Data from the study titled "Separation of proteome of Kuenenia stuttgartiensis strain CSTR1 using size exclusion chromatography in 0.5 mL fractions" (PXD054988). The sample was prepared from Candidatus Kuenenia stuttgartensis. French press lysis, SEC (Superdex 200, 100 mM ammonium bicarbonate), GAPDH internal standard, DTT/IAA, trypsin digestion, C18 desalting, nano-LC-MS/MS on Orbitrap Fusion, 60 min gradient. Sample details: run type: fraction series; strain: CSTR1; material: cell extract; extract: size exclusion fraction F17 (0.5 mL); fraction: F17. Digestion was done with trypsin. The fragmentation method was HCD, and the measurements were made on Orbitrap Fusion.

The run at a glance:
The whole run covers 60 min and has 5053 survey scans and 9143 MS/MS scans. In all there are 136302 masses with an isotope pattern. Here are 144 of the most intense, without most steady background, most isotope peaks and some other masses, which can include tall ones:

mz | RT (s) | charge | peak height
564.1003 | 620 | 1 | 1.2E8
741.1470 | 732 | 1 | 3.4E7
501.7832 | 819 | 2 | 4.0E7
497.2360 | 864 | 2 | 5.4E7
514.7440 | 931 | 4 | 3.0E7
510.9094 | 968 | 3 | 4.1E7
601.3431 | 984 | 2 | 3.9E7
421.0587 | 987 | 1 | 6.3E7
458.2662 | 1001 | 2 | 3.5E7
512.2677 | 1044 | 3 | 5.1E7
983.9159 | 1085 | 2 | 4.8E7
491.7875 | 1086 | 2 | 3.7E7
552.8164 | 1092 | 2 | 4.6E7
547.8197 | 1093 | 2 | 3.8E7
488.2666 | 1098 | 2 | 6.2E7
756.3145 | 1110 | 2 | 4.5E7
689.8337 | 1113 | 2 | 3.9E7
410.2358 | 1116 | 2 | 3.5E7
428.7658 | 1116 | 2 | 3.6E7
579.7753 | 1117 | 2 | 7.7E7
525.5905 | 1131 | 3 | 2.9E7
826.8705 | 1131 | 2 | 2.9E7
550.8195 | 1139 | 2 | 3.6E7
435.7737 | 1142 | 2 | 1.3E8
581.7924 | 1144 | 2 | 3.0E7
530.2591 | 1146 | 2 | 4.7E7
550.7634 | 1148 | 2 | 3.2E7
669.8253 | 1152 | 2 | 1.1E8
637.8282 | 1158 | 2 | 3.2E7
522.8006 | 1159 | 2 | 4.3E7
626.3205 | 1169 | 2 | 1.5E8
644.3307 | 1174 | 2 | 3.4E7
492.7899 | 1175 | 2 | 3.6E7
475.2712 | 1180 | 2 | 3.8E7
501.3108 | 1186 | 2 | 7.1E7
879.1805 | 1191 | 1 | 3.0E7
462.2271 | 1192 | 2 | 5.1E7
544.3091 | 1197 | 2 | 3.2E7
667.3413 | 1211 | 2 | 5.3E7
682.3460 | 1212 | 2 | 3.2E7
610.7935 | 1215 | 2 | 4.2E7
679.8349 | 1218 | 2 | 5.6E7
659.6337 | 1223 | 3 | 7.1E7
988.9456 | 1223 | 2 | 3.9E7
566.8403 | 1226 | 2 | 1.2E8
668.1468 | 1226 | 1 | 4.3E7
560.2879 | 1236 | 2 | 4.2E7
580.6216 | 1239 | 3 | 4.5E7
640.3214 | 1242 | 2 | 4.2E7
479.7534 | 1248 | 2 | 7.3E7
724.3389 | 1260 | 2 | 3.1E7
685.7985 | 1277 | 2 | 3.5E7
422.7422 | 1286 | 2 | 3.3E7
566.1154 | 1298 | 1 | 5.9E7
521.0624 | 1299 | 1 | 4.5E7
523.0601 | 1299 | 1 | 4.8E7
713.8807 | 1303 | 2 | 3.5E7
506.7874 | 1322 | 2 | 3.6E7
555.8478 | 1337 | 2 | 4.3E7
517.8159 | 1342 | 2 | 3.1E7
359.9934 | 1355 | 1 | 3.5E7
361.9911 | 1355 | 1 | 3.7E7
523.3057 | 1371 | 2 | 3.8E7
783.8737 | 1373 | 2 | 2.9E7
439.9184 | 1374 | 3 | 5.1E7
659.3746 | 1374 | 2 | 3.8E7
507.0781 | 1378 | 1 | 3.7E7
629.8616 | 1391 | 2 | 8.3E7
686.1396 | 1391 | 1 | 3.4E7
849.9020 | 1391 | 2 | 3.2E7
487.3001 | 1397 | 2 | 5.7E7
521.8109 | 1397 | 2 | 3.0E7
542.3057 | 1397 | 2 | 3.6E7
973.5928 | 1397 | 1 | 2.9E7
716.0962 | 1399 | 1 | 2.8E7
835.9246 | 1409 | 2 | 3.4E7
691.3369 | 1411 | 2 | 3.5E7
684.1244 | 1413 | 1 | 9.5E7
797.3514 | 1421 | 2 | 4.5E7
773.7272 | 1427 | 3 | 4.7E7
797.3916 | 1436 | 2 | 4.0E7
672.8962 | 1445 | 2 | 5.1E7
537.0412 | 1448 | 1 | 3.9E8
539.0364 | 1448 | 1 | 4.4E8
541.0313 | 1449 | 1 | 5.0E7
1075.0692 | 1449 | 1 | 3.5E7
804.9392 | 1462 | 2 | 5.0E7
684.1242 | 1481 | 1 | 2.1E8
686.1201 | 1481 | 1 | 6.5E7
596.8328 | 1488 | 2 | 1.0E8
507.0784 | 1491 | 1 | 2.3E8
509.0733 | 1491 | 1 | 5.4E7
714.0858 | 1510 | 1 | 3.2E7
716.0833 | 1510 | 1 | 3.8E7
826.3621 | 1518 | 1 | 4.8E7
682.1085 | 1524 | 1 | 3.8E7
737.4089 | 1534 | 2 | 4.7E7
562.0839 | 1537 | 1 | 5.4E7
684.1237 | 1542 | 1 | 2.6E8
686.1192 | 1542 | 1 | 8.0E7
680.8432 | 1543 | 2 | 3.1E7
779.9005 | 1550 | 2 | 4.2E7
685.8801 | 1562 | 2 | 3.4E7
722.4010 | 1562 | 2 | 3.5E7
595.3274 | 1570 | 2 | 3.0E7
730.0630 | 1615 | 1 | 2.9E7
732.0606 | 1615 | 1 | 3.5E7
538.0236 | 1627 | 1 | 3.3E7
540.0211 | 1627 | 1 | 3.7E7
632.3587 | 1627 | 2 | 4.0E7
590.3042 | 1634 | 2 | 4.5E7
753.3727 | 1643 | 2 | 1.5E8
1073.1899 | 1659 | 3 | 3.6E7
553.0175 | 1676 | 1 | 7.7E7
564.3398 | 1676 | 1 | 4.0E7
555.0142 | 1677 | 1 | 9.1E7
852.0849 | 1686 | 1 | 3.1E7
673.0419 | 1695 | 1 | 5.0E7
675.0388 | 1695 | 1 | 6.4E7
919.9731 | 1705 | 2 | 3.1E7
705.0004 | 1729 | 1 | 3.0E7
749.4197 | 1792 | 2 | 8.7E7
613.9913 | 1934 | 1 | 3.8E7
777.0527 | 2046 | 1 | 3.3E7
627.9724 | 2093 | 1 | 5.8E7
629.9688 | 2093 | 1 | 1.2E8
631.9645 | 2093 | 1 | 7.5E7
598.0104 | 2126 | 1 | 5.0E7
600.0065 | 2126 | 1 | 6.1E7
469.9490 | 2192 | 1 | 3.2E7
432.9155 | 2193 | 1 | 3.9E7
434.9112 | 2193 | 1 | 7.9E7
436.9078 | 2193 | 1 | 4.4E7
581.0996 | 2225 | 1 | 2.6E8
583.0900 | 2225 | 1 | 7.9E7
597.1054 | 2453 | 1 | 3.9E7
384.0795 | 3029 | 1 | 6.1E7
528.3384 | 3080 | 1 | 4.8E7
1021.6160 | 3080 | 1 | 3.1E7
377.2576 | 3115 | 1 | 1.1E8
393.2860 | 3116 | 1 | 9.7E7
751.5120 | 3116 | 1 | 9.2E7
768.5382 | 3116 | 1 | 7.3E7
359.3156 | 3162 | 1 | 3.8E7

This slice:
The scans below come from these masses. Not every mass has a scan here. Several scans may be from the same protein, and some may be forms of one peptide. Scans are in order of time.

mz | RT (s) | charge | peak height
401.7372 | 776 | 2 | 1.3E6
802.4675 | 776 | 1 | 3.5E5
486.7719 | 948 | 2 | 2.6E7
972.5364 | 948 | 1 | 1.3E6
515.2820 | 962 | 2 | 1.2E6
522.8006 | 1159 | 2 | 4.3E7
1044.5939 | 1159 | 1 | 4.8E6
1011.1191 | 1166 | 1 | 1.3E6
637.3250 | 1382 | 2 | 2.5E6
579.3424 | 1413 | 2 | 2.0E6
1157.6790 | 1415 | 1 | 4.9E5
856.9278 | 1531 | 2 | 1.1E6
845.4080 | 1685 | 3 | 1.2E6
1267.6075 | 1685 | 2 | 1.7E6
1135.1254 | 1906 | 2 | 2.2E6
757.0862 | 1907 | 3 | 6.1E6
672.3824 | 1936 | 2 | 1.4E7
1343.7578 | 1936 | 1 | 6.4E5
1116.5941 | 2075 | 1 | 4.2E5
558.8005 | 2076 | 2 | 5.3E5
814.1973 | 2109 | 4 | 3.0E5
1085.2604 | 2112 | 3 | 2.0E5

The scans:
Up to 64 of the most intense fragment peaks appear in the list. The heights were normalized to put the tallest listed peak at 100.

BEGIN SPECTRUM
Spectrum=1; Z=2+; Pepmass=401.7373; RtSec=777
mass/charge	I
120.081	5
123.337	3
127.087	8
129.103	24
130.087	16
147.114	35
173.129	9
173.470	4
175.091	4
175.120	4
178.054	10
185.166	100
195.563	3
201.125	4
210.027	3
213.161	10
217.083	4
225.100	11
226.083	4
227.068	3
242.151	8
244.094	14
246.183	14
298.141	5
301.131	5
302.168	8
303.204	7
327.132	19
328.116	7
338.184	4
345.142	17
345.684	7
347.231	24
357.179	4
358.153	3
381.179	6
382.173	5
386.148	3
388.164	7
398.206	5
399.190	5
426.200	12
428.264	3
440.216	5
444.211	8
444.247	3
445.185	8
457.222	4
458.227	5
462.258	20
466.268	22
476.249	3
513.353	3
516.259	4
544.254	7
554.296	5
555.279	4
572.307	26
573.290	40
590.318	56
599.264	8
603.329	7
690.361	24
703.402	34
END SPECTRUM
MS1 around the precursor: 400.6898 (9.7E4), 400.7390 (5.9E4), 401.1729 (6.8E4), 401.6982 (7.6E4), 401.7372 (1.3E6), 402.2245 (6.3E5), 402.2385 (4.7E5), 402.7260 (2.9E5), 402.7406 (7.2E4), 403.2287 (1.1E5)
What each peak is:
- y1-18, 129.10
- y1-17, 130.09
- y1, 147.11
- TV-28 internal, 173.13
- a2, 185.17
- TV internal, 201.13
- b2, 213.16
- DT internal, 217.08
- IQ internal, 242.15
- QD internal, 244.09
- y2, 246.18
- QDT-18 internal, 327.13
- QDT internal, 345.14
- y3, 347.23
- IQD internal, 357.18
- QDTV internal, 444.21
- y4-18, 444.25
- IQDT internal, 458.23
- y4, 462.26
- y5-18, 572.31
- y5-17, 573.29
- y5, 590.32
- y6, 703.40
Suggested sequence: VIQDTVK [99%]
From: 5-methyltetrahydrofolate:corrinoid/iron-sulfur protein co-methyltransferase (acsE, Q1PYX7, Kuenenia stuttgartiensis)

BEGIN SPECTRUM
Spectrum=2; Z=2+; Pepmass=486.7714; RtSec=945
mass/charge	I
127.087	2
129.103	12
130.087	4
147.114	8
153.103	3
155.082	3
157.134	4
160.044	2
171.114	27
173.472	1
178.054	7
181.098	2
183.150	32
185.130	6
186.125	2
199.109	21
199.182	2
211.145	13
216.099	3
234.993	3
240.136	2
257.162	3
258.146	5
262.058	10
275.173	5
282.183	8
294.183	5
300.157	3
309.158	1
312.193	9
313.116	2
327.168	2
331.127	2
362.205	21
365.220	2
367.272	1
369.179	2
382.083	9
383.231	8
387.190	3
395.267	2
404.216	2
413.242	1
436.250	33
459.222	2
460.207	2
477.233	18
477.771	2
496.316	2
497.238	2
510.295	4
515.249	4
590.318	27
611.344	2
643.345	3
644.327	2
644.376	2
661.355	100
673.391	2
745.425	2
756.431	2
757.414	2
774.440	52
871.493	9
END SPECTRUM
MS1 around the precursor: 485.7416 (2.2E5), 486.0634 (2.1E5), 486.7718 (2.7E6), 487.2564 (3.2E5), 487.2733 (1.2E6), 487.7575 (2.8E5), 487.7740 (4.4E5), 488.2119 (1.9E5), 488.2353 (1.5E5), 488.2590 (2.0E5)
What each peak is:
- y1-18, 129.10
- y1-17, 130.09
- y1, 147.11
- IA-28 internal, 157.13
- a2, 171.11
- b2-18, 181.10
- PI-28 internal, 183.15
- IA internal, 185.13
- b2, 199.11
- PI internal, 211.15
- SQ internal, 216.10
- y2-18, 257.16
- y2-17, 258.15
- y2, 275.17
- PIA internal, 282.18
- b3-18, 294.18
- AID internal, 300.16
- b3, 312.19
- DSQ-18 internal, 313.12
- DSQ internal, 331.13
- y3, 362.21
- b4-18, 365.22
- b4, 383.23
- AIDS internal, 387.19
- PIAI internal, 395.27
- IAID internal, 413.24
- y8(2+), 436.25
- y4-18, 459.22
- y4-17, 460.21
- y4, 477.23
- precursor-18(2+), 477.77
- b5, 496.32
- PIAID internal, 510.30
- y5, 590.32
- b6, 611.34
- y6-18, 643.35
- y6-17, 644.33
- y6, 661.36
- y7-18, 756.43
- y7-17, 757.41
- y7, 774.44
- y8, 871.49
Suggested sequence: TPIAIDSQK [99%]
From: 5-methyltetrahydrofolate:corrinoid/iron-sulfur protein co-methyltransferase (acsE, Q1PYX7, Kuenenia stuttgartiensis)

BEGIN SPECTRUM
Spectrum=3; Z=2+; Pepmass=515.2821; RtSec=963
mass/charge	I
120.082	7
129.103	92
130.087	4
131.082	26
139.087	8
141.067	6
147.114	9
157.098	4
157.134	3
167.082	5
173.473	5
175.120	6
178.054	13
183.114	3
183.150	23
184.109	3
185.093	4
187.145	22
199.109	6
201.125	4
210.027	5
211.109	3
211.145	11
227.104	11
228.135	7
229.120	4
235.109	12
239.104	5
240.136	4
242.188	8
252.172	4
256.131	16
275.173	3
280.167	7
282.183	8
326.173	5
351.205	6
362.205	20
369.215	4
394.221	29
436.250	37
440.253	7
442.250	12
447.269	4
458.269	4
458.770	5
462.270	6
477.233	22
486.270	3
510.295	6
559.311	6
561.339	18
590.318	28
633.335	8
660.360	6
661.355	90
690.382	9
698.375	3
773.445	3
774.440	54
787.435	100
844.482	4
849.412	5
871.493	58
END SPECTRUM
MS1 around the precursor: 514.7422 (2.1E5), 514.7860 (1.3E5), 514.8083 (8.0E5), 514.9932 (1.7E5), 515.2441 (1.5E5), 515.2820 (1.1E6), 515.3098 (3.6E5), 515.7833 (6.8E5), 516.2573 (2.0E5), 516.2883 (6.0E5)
Against scan 2, this peptide measures about 57.02 Da heavier. The peaks in common include scan 2's y2, y3, y4, y5, y6, y7, y8 and y8(2+). Moved by the same mass: scan 2's b2 to 256.13, b3 to 369.22, b4 to 440.25.
What each peak is:
- y1-18, 129.10
- y1-17, 130.09
- a1, 131.08
- y1, 147.11
- PI-28 internal, 183.15
- ID-28 internal, 201.13
- PI internal, 211.15
- a2, 228.14
- ID internal, 229.12
- b2, 256.13
- y2, 275.17
- PIA internal, 282.18
- b3-18, 351.21
- y3, 362.21
- b3, 369.22
- y8(2+), 436.25
- b4, 440.25
- y4, 477.23
- PIAID internal, 510.30
- y5, 590.32
- y6, 661.36
- y7, 774.44
- y8, 871.49
Suggested sequence: [Carbamidomethyl]-TPIAIDSQK [70%]
From: 5-methyltetrahydrofolate:corrinoid/iron-sulfur protein co-methyltransferase (acsE, Q1PYX7, Kuenenia stuttgartiensis), if the peptide is right

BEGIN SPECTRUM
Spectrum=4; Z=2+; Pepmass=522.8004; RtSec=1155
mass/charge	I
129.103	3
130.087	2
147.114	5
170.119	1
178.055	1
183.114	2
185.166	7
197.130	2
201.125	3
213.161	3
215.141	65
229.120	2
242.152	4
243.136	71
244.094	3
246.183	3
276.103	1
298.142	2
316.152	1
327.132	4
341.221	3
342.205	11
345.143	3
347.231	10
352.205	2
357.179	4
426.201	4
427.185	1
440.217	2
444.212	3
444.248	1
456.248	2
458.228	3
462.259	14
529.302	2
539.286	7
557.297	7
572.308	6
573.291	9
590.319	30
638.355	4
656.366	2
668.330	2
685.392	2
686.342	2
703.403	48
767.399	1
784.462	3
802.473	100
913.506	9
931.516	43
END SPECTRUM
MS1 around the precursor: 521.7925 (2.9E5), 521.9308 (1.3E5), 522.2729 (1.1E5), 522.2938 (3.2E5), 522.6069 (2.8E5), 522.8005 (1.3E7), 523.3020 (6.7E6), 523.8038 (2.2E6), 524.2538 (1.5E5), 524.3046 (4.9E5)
Compared with scan 1, this peptide measures about 242.13 Da heavier. Recurring here: scan 1's y1, y2, y3, y4, y5 and y6.
What each peak is:
- y1-18, 129.10
- y1-17, 130.09
- y1, 147.11
- TV-18 internal, 183.11
- VI-28 internal, 185.17
- TV internal, 201.13
- VI internal, 213.16
- a2, 215.14
- EV internal, 229.12
- IQ internal, 242.15
- b2, 243.14
- QD internal, 244.09
- y2, 246.18
- DTV-18 internal, 298.14
- DTV internal, 316.15
- QDT-18 internal, 327.13
- VIQ internal, 341.22
- b3, 342.21
- QDT internal, 345.14
- y3, 347.23
- y6(2+), 352.21
- IQD internal, 357.18
- QDTV internal, 444.21
- y4-18, 444.25
- VIQD internal, 456.25
- IQDT internal, 458.23
- y4, 462.26
- y5-18, 572.31
- y5-17, 573.29
- y5, 590.32
- y6-18, 685.39
- y6, 703.40
- y7-18, 784.46
- y7, 802.47
- y8-18, 913.51
- y8, 931.52
Suggested sequence: IEVIQDTVK [99%]
From: 5-methyltetrahydrofolate:corrinoid/iron-sulfur protein co-methyltransferase (acsE, Q1PYX7, Kuenenia stuttgartiensis)

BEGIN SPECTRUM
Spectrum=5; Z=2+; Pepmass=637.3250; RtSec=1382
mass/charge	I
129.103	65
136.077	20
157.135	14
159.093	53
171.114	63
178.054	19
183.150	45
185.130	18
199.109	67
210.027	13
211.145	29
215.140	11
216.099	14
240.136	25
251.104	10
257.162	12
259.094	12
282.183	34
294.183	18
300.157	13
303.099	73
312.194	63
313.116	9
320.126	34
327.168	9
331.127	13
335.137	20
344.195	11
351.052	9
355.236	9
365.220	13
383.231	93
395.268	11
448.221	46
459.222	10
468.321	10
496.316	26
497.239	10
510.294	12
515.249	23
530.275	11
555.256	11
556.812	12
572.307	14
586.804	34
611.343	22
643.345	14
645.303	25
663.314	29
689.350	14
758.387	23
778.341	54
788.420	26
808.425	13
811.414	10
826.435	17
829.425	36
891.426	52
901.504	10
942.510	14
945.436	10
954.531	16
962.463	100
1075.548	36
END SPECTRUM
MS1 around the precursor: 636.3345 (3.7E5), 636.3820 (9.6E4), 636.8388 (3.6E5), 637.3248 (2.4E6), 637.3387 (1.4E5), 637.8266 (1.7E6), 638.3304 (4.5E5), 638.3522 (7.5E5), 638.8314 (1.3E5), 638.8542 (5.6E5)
Relative to scan 2, this peptide measures about 301.11 Da heavier. Shared peaks include that scan's b2, b3, b4, b5 and b6. Shifted by that mass: scan 2's y1 to 448.22 (y3 here), y3 to 663.31 (y5 here), y4 to 778.34 (y6 here), y5 to 891.43 (y7 here), y6 to 962.46 (y8 here).
What each peak is:
- IA-28 internal, 157.14
- W immonium, 159.09
- a2, 171.11
- PI-28 internal, 183.15
- IA internal, 185.13
- b2, 199.11
- PI internal, 211.15
- SQ internal, 216.10
- QK internal, 257.16
- PIA internal, 282.18
- b3-18, 294.18
- AID internal, 300.16
- b3, 312.19
- DSQ-18 internal, 313.12
- y2, 320.13
- DSQ internal, 331.13
- SQK internal, 344.20
- a4, 355.24
- b4-18, 365.22
- b4, 383.23
- PIAI internal, 395.27
- y3, 448.22
- DSQK internal, 459.22
- a5, 468.32
- b5, 496.32
- PIAID internal, 510.29
- SQKW internal, 530.28
- y10(2+), 586.80
- b6, 611.34
- y5-18, 645.30
- y5, 663.31
- y6, 778.34
- b8-18, 808.43
- b8, 826.44
- y7, 891.43
- y8-17, 945.44
- b9, 954.53
- y8, 962.46
- y9, 1075.55
Suggested sequence: TPIAIDSQKWD [99%]
From: 5-methyltetrahydrofolate:corrinoid/iron-sulfur protein co-methyltransferase (acsE, Q1PYX7, Kuenenia stuttgartiensis)

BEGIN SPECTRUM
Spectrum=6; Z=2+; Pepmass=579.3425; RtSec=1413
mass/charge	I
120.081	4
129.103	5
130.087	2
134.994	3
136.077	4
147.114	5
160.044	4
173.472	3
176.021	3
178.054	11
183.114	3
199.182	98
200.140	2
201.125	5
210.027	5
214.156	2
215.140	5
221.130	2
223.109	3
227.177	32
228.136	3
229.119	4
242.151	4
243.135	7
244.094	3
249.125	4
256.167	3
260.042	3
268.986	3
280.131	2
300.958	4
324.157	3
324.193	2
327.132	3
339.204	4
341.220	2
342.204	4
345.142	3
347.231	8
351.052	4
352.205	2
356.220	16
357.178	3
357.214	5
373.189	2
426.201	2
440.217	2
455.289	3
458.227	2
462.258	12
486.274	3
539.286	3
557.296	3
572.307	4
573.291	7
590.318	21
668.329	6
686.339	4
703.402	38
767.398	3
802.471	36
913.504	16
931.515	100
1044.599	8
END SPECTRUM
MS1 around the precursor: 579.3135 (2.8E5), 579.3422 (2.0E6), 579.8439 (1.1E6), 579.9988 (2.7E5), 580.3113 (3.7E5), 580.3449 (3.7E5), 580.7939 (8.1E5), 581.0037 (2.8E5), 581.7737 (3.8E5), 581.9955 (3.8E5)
Relative to scan 4, this peptide measures about 113.08 Da heavier. Shared peaks include scan 4's y1, y3, y4, y5, y6, y6(2+), y7 and y8. Moved by the same mass: that scan's b2 to 356.22 (b3 here), b3 to 455.29 (b4 here).
What each peak is:
- y1-18, 129.10
- y1-17, 130.09
- y1, 147.11
- TV-18 internal, 183.11
- a2, 199.18
- TV internal, 201.13
- IQ-28 internal, 214.16
- IE-28 internal, 215.14
- b2, 227.18
- EV internal, 229.12
- IQ internal, 242.15
- IE internal, 243.14
- QD internal, 244.09
- IEV-18 internal, 324.19
- QDT-18 internal, 327.13
- VIQ internal, 341.22
- IEV internal, 342.20
- QDT internal, 345.14
- y3, 347.23
- y6(2+), 352.21
- b3, 356.22
- IQD internal, 357.18
- b4, 455.29
- IQDT internal, 458.23
- y4, 462.26
- y5-18, 572.31
- y5-17, 573.29
- y5, 590.32
- y6, 703.40
- y7, 802.47
- y8-18, 913.50
- y8, 931.52
- y9, 1044.60
Suggested sequence: LIEVIQDTVK [99%]
From: 5-methyltetrahydrofolate:corrinoid/iron-sulfur protein co-methyltransferase (acsE, Q1PYX7, Kuenenia stuttgartiensis)

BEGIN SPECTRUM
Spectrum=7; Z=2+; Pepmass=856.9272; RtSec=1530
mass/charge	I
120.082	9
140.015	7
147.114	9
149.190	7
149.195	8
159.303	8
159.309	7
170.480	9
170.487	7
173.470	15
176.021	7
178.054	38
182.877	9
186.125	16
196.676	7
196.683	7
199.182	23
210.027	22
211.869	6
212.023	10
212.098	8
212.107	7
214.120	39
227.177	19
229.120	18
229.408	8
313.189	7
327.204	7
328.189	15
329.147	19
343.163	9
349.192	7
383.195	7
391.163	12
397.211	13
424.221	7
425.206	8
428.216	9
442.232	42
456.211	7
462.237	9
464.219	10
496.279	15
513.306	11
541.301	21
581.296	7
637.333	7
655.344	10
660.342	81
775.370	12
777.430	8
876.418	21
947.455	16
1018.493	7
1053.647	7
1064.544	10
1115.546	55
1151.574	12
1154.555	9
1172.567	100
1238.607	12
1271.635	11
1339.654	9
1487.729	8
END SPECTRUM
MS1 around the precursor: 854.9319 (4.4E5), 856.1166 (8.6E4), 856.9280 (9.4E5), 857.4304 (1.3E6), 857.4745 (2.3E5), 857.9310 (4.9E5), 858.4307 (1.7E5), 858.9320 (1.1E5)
What each peak is:
- y1, 147.11
- VN-28 internal, 186.13
- VN internal, 214.12
- b2, 229.12
- VNV internal, 313.19
- b3, 328.19
- DVN internal, 329.15
- y3, 349.19
- PVDA internal, 383.20
- b4-18, 424.22
- b4-17, 425.21
- DVNV internal, 428.22
- b4, 442.23
- PAATD internal, 456.21
- y4, 464.22
- a5, 513.31
- b5, 541.30
- b6-17, 581.30
- y6, 660.34
- y7, 775.37
- y8, 876.42
- y9, 947.46
- y10, 1018.49
- y11, 1115.55
- y12-18, 1154.56
- y12, 1172.57
- y13, 1271.64
Suggested sequence: LDVNVGPAATDPVDAMK [99%]
From: 5-methyltetrahydrofolate:corrinoid/iron-sulfur protein co-methyltransferase (acsE, Q1PYX7, Kuenenia stuttgartiensis)

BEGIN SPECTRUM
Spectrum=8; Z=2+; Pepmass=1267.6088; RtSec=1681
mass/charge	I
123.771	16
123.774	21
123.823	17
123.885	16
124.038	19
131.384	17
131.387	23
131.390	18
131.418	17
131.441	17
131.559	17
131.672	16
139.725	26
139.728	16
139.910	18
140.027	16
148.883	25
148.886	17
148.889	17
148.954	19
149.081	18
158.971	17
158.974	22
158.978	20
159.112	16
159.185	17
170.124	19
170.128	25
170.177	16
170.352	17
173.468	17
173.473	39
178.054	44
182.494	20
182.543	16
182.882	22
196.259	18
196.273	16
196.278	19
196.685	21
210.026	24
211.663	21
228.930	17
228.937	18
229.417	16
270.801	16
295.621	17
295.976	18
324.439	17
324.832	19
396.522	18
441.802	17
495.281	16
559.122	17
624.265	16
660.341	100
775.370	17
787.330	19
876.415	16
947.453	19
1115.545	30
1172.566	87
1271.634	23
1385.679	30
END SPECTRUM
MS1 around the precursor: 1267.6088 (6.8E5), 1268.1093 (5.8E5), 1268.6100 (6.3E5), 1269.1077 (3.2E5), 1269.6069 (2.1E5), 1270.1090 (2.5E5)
Compared with scan 7, the neutral mass is about 821.36 Da heavier. Shared peaks include that scan's y6, y7, y8, y9, y11, y12 and y13.
What each peak is:
- y6, 660.34
- y7, 775.37
- y8, 876.42
- y9, 947.45
- y11, 1115.55
- y12, 1172.57
- y13, 1271.63
- y14, 1385.68
Suggested sequence: QTEAGATYLDVNVGPAATDPVDAMK [90%]
From: 5-methyltetrahydrofolate:corrinoid/iron-sulfur protein co-methyltransferase (acsE, Q1PYX7, Kuenenia stuttgartiensis)

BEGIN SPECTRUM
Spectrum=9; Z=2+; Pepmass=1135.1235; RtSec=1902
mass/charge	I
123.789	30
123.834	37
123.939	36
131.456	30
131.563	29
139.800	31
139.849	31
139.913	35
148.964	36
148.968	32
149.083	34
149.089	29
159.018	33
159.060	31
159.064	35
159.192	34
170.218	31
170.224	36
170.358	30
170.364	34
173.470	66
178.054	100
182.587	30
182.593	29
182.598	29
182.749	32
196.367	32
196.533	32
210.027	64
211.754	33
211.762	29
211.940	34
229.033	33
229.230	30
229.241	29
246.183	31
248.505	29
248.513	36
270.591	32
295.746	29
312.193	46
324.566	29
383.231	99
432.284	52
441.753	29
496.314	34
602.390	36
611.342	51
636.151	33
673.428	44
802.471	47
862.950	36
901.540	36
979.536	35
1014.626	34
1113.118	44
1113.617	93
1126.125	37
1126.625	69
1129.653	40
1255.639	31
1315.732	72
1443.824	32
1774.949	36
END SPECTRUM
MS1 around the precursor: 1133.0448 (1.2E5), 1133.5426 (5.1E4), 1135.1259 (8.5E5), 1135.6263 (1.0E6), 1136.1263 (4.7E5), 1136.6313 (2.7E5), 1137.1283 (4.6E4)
Compared with scan 5, the neutral mass is about 995.60 Da heavier. Shared peaks include that scan's b3, b4, b5 and b6. Moved by the same mass: that scan's y2 to 1315.73 (y12 here), y3 to 1443.82 (y13 here).
What each peak is:
- y2, 246.18
- b3, 312.19
- b4, 383.23
- y4, 432.28
- b5, 496.31
- y6, 602.39
- b6, 611.34
- y7, 673.43
- y8, 802.47
- b16(2+), 862.95
- y9, 901.54
- y18(2+), 979.54
- y10, 1014.63
- precursor-18(2+), 1126.13
- precursor-17(2+), 1126.63
- y11, 1129.65
- b11, 1255.64
- y12, 1315.73
- y13, 1443.82
Suggested sequence: TPIAIDSQKWDIVEAGLSVVK [99%]
From: 5-methyltetrahydrofolate:corrinoid/iron-sulfur protein co-methyltransferase (acsE, Q1PYX7, Kuenenia stuttgartiensis)

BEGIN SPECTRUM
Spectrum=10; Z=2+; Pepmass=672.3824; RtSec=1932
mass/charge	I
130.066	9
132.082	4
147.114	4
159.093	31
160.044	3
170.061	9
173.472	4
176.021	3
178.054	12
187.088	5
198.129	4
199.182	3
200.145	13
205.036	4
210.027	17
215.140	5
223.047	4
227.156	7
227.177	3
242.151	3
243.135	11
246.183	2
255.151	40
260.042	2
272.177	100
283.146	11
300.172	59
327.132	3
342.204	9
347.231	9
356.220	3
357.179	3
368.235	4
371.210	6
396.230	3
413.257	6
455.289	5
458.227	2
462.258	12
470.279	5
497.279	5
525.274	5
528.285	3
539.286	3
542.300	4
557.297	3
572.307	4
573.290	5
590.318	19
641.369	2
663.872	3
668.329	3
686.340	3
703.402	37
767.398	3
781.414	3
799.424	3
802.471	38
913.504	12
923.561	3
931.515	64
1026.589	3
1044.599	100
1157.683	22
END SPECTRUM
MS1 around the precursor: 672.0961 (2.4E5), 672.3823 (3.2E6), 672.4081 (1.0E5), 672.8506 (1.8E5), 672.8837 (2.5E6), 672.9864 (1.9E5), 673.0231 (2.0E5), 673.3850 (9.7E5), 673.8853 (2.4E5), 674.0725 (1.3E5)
Relative to scan 6, the neutral mass is about 186.08 Da heavier. The peaks in common include scan 6's y1, y3, y4, y5, y6, y7, y8 and y9. Shifted by that mass: scan 6's b2 to 413.26 (b3 here), b3 to 542.30 (b4 here), b4 to 641.37 (b5 here).
What each peak is:
- y1, 147.11
- W immonium, 159.09
- LI-28 internal, 199.18
- IE-28 internal, 215.14
- LI internal, 227.18
- IQ internal, 242.15
- IE internal, 243.14
- y2, 246.18
- a2, 272.18
- b2, 300.17
- IEV internal, 342.20
- y3, 347.23
- LIE internal, 356.22
- IQD internal, 357.18
- b3, 413.26
- LIEV internal, 455.29
- IQDT internal, 458.23
- y4, 462.26
- b4, 542.30
- y5-18, 572.31
- y5-17, 573.29
- y5, 590.32
- b5, 641.37
- precursor-17(2+), 663.87
- y6, 703.40
- y7, 802.47
- y8-18, 913.50
- y8, 931.52
- y9-18, 1026.59
- y9, 1044.60
- y10, 1157.68
Suggested sequence: WLIEVIQDTVK [99%]
From: 5-methyltetrahydrofolate:corrinoid/iron-sulfur protein co-methyltransferase (acsE, Q1PYX7, Kuenenia stuttgartiensis)

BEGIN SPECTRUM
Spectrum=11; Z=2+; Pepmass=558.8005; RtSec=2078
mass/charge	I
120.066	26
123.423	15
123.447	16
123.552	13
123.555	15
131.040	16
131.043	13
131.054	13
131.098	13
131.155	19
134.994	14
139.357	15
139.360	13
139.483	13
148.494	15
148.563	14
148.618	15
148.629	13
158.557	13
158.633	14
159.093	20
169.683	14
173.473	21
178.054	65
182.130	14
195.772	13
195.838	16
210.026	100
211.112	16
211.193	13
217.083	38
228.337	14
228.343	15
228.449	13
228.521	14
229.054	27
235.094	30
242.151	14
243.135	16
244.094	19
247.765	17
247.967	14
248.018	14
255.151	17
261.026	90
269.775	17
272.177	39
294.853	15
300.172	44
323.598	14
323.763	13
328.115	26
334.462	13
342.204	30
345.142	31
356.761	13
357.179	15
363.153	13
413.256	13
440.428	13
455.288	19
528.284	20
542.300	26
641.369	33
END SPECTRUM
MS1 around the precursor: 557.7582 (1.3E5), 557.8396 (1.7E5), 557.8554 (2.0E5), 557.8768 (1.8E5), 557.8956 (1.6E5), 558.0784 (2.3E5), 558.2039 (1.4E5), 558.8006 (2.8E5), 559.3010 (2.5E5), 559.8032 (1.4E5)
Against scan 10, the neutral mass is about 227.16 Da lighter. Shared peaks include scan 10's b2, b3, b4 and b5. Shifted by that mass: scan 10's y3 to 120.07 (y1 here), y4 to 235.09 (y2 here), y5 to 363.15 (y3 here).
What each peak is:
- y1, 120.07
- W immonium, 159.09
- y2-18, 217.08
- y2, 235.09
- a2, 272.18
- b2, 300.17
- IEV internal, 342.20
- y3-18, 345.14
- IQD internal, 357.18
- y3, 363.15
- b3, 413.26
- LIEV internal, 455.29
- b4, 542.30
- b5, 641.37
Suggested sequence: WLIEVIQDT [99%]
From: 5-methyltetrahydrofolate:corrinoid/iron-sulfur protein co-methyltransferase (acsE, Q1PYX7, Kuenenia stuttgartiensis)

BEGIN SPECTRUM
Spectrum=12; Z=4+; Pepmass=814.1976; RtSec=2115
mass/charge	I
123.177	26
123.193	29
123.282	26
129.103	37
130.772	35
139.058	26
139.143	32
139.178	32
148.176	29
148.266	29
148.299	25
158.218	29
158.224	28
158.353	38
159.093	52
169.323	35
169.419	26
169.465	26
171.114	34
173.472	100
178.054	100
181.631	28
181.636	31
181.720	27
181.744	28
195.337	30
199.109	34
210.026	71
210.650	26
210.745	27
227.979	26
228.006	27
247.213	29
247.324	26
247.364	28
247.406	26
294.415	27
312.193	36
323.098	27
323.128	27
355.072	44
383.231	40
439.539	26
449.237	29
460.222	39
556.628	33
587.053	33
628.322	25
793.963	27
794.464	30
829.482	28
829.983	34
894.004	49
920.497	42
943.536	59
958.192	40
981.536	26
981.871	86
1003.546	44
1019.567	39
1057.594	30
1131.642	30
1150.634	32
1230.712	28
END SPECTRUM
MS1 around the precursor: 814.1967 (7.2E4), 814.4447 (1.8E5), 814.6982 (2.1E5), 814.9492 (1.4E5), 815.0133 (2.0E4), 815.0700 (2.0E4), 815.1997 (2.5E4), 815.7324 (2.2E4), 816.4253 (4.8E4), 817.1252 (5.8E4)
Relative to scan 9, this peptide measures about 984.53 Da heavier. Recurring here: scan 9's b3 and b4. Moved by the same mass: that scan's y2 to 1230.71 (y11 here).
What each peak is:
- y1-18, 129.10
- a2, 171.11
- b2, 199.11
- b3, 312.19
- b4, 383.23
- y4, 449.24
- b11(2+), 628.32
- y15(2+), 793.96
- y15(2+) iso1, 794.46
- y16(2+), 829.48
- y16(2+) iso1, 829.98
- y17(2+), 894.00
- y18(2+), 943.54
- y27(3+), 981.54
- y27(3+) iso1, 981.87
- y9, 1003.55
- y20(2+), 1057.59
- y10, 1131.64
- y21(2+), 1150.63
- y11, 1230.71
Suggested sequence: TPIAIDSQKWDIVEAGLSVVKNDVLINSTK [90%]
From: 5-methyltetrahydrofolate:corrinoid/iron-sulfur protein co-methyltransferase (acsE, Q1PYX7, Kuenenia stuttgartiensis)

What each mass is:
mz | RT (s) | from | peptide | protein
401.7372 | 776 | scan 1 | VIQDTVK | acsE
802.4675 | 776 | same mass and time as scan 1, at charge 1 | VIQDTVK | acsE
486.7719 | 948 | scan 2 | TPIAIDSQK | acsE
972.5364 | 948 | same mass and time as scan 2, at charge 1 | TPIAIDSQK | acsE
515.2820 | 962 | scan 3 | [Carbamidomethyl]-TPIAIDSQK (uncertain) | acsE, if the peptide is right
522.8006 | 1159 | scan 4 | IEVIQDTVK | acsE
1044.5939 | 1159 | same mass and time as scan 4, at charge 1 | IEVIQDTVK | acsE
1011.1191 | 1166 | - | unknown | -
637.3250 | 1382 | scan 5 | TPIAIDSQKWD | acsE
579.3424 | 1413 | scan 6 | LIEVIQDTVK | acsE
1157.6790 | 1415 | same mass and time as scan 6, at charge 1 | LIEVIQDTVK | acsE
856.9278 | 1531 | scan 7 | LDVNVGPAATDPVDAMK | acsE
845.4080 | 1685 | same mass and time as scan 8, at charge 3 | QTEAGATYLDVNVGPAATDPVDAMK | acsE
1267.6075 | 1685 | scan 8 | QTEAGATYLDVNVGPAATDPVDAMK | acsE
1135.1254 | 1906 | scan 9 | TPIAIDSQKWDIVEAGLSVVK | acsE
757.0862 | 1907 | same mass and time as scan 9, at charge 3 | TPIAIDSQKWDIVEAGLSVVK | acsE
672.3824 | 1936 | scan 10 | WLIEVIQDTVK | acsE
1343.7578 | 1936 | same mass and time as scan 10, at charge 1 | WLIEVIQDTVK | acsE
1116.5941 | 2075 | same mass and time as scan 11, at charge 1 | WLIEVIQDT | acsE
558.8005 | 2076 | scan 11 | WLIEVIQDT | acsE
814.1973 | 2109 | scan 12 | TPIAIDSQKWDIVEAGLSVVKNDVLINSTK | acsE
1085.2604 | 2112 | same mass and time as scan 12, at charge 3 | TPIAIDSQKWDIVEAGLSVVKNDVLINSTK | acsE

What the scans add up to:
- Scans 1, 2, 4, 5, 6, 7, 8, 9, 10, 11 and 12: 11 peptides of 5-methyltetrahydrofolate:corrinoid/iron-sulfur protein co-methyltransferase (acsE, Q1PYX7, Kuenenia stuttgartiensis). These scans cover residues 34-99 of its 261 residues. Scan 3 may belong here too.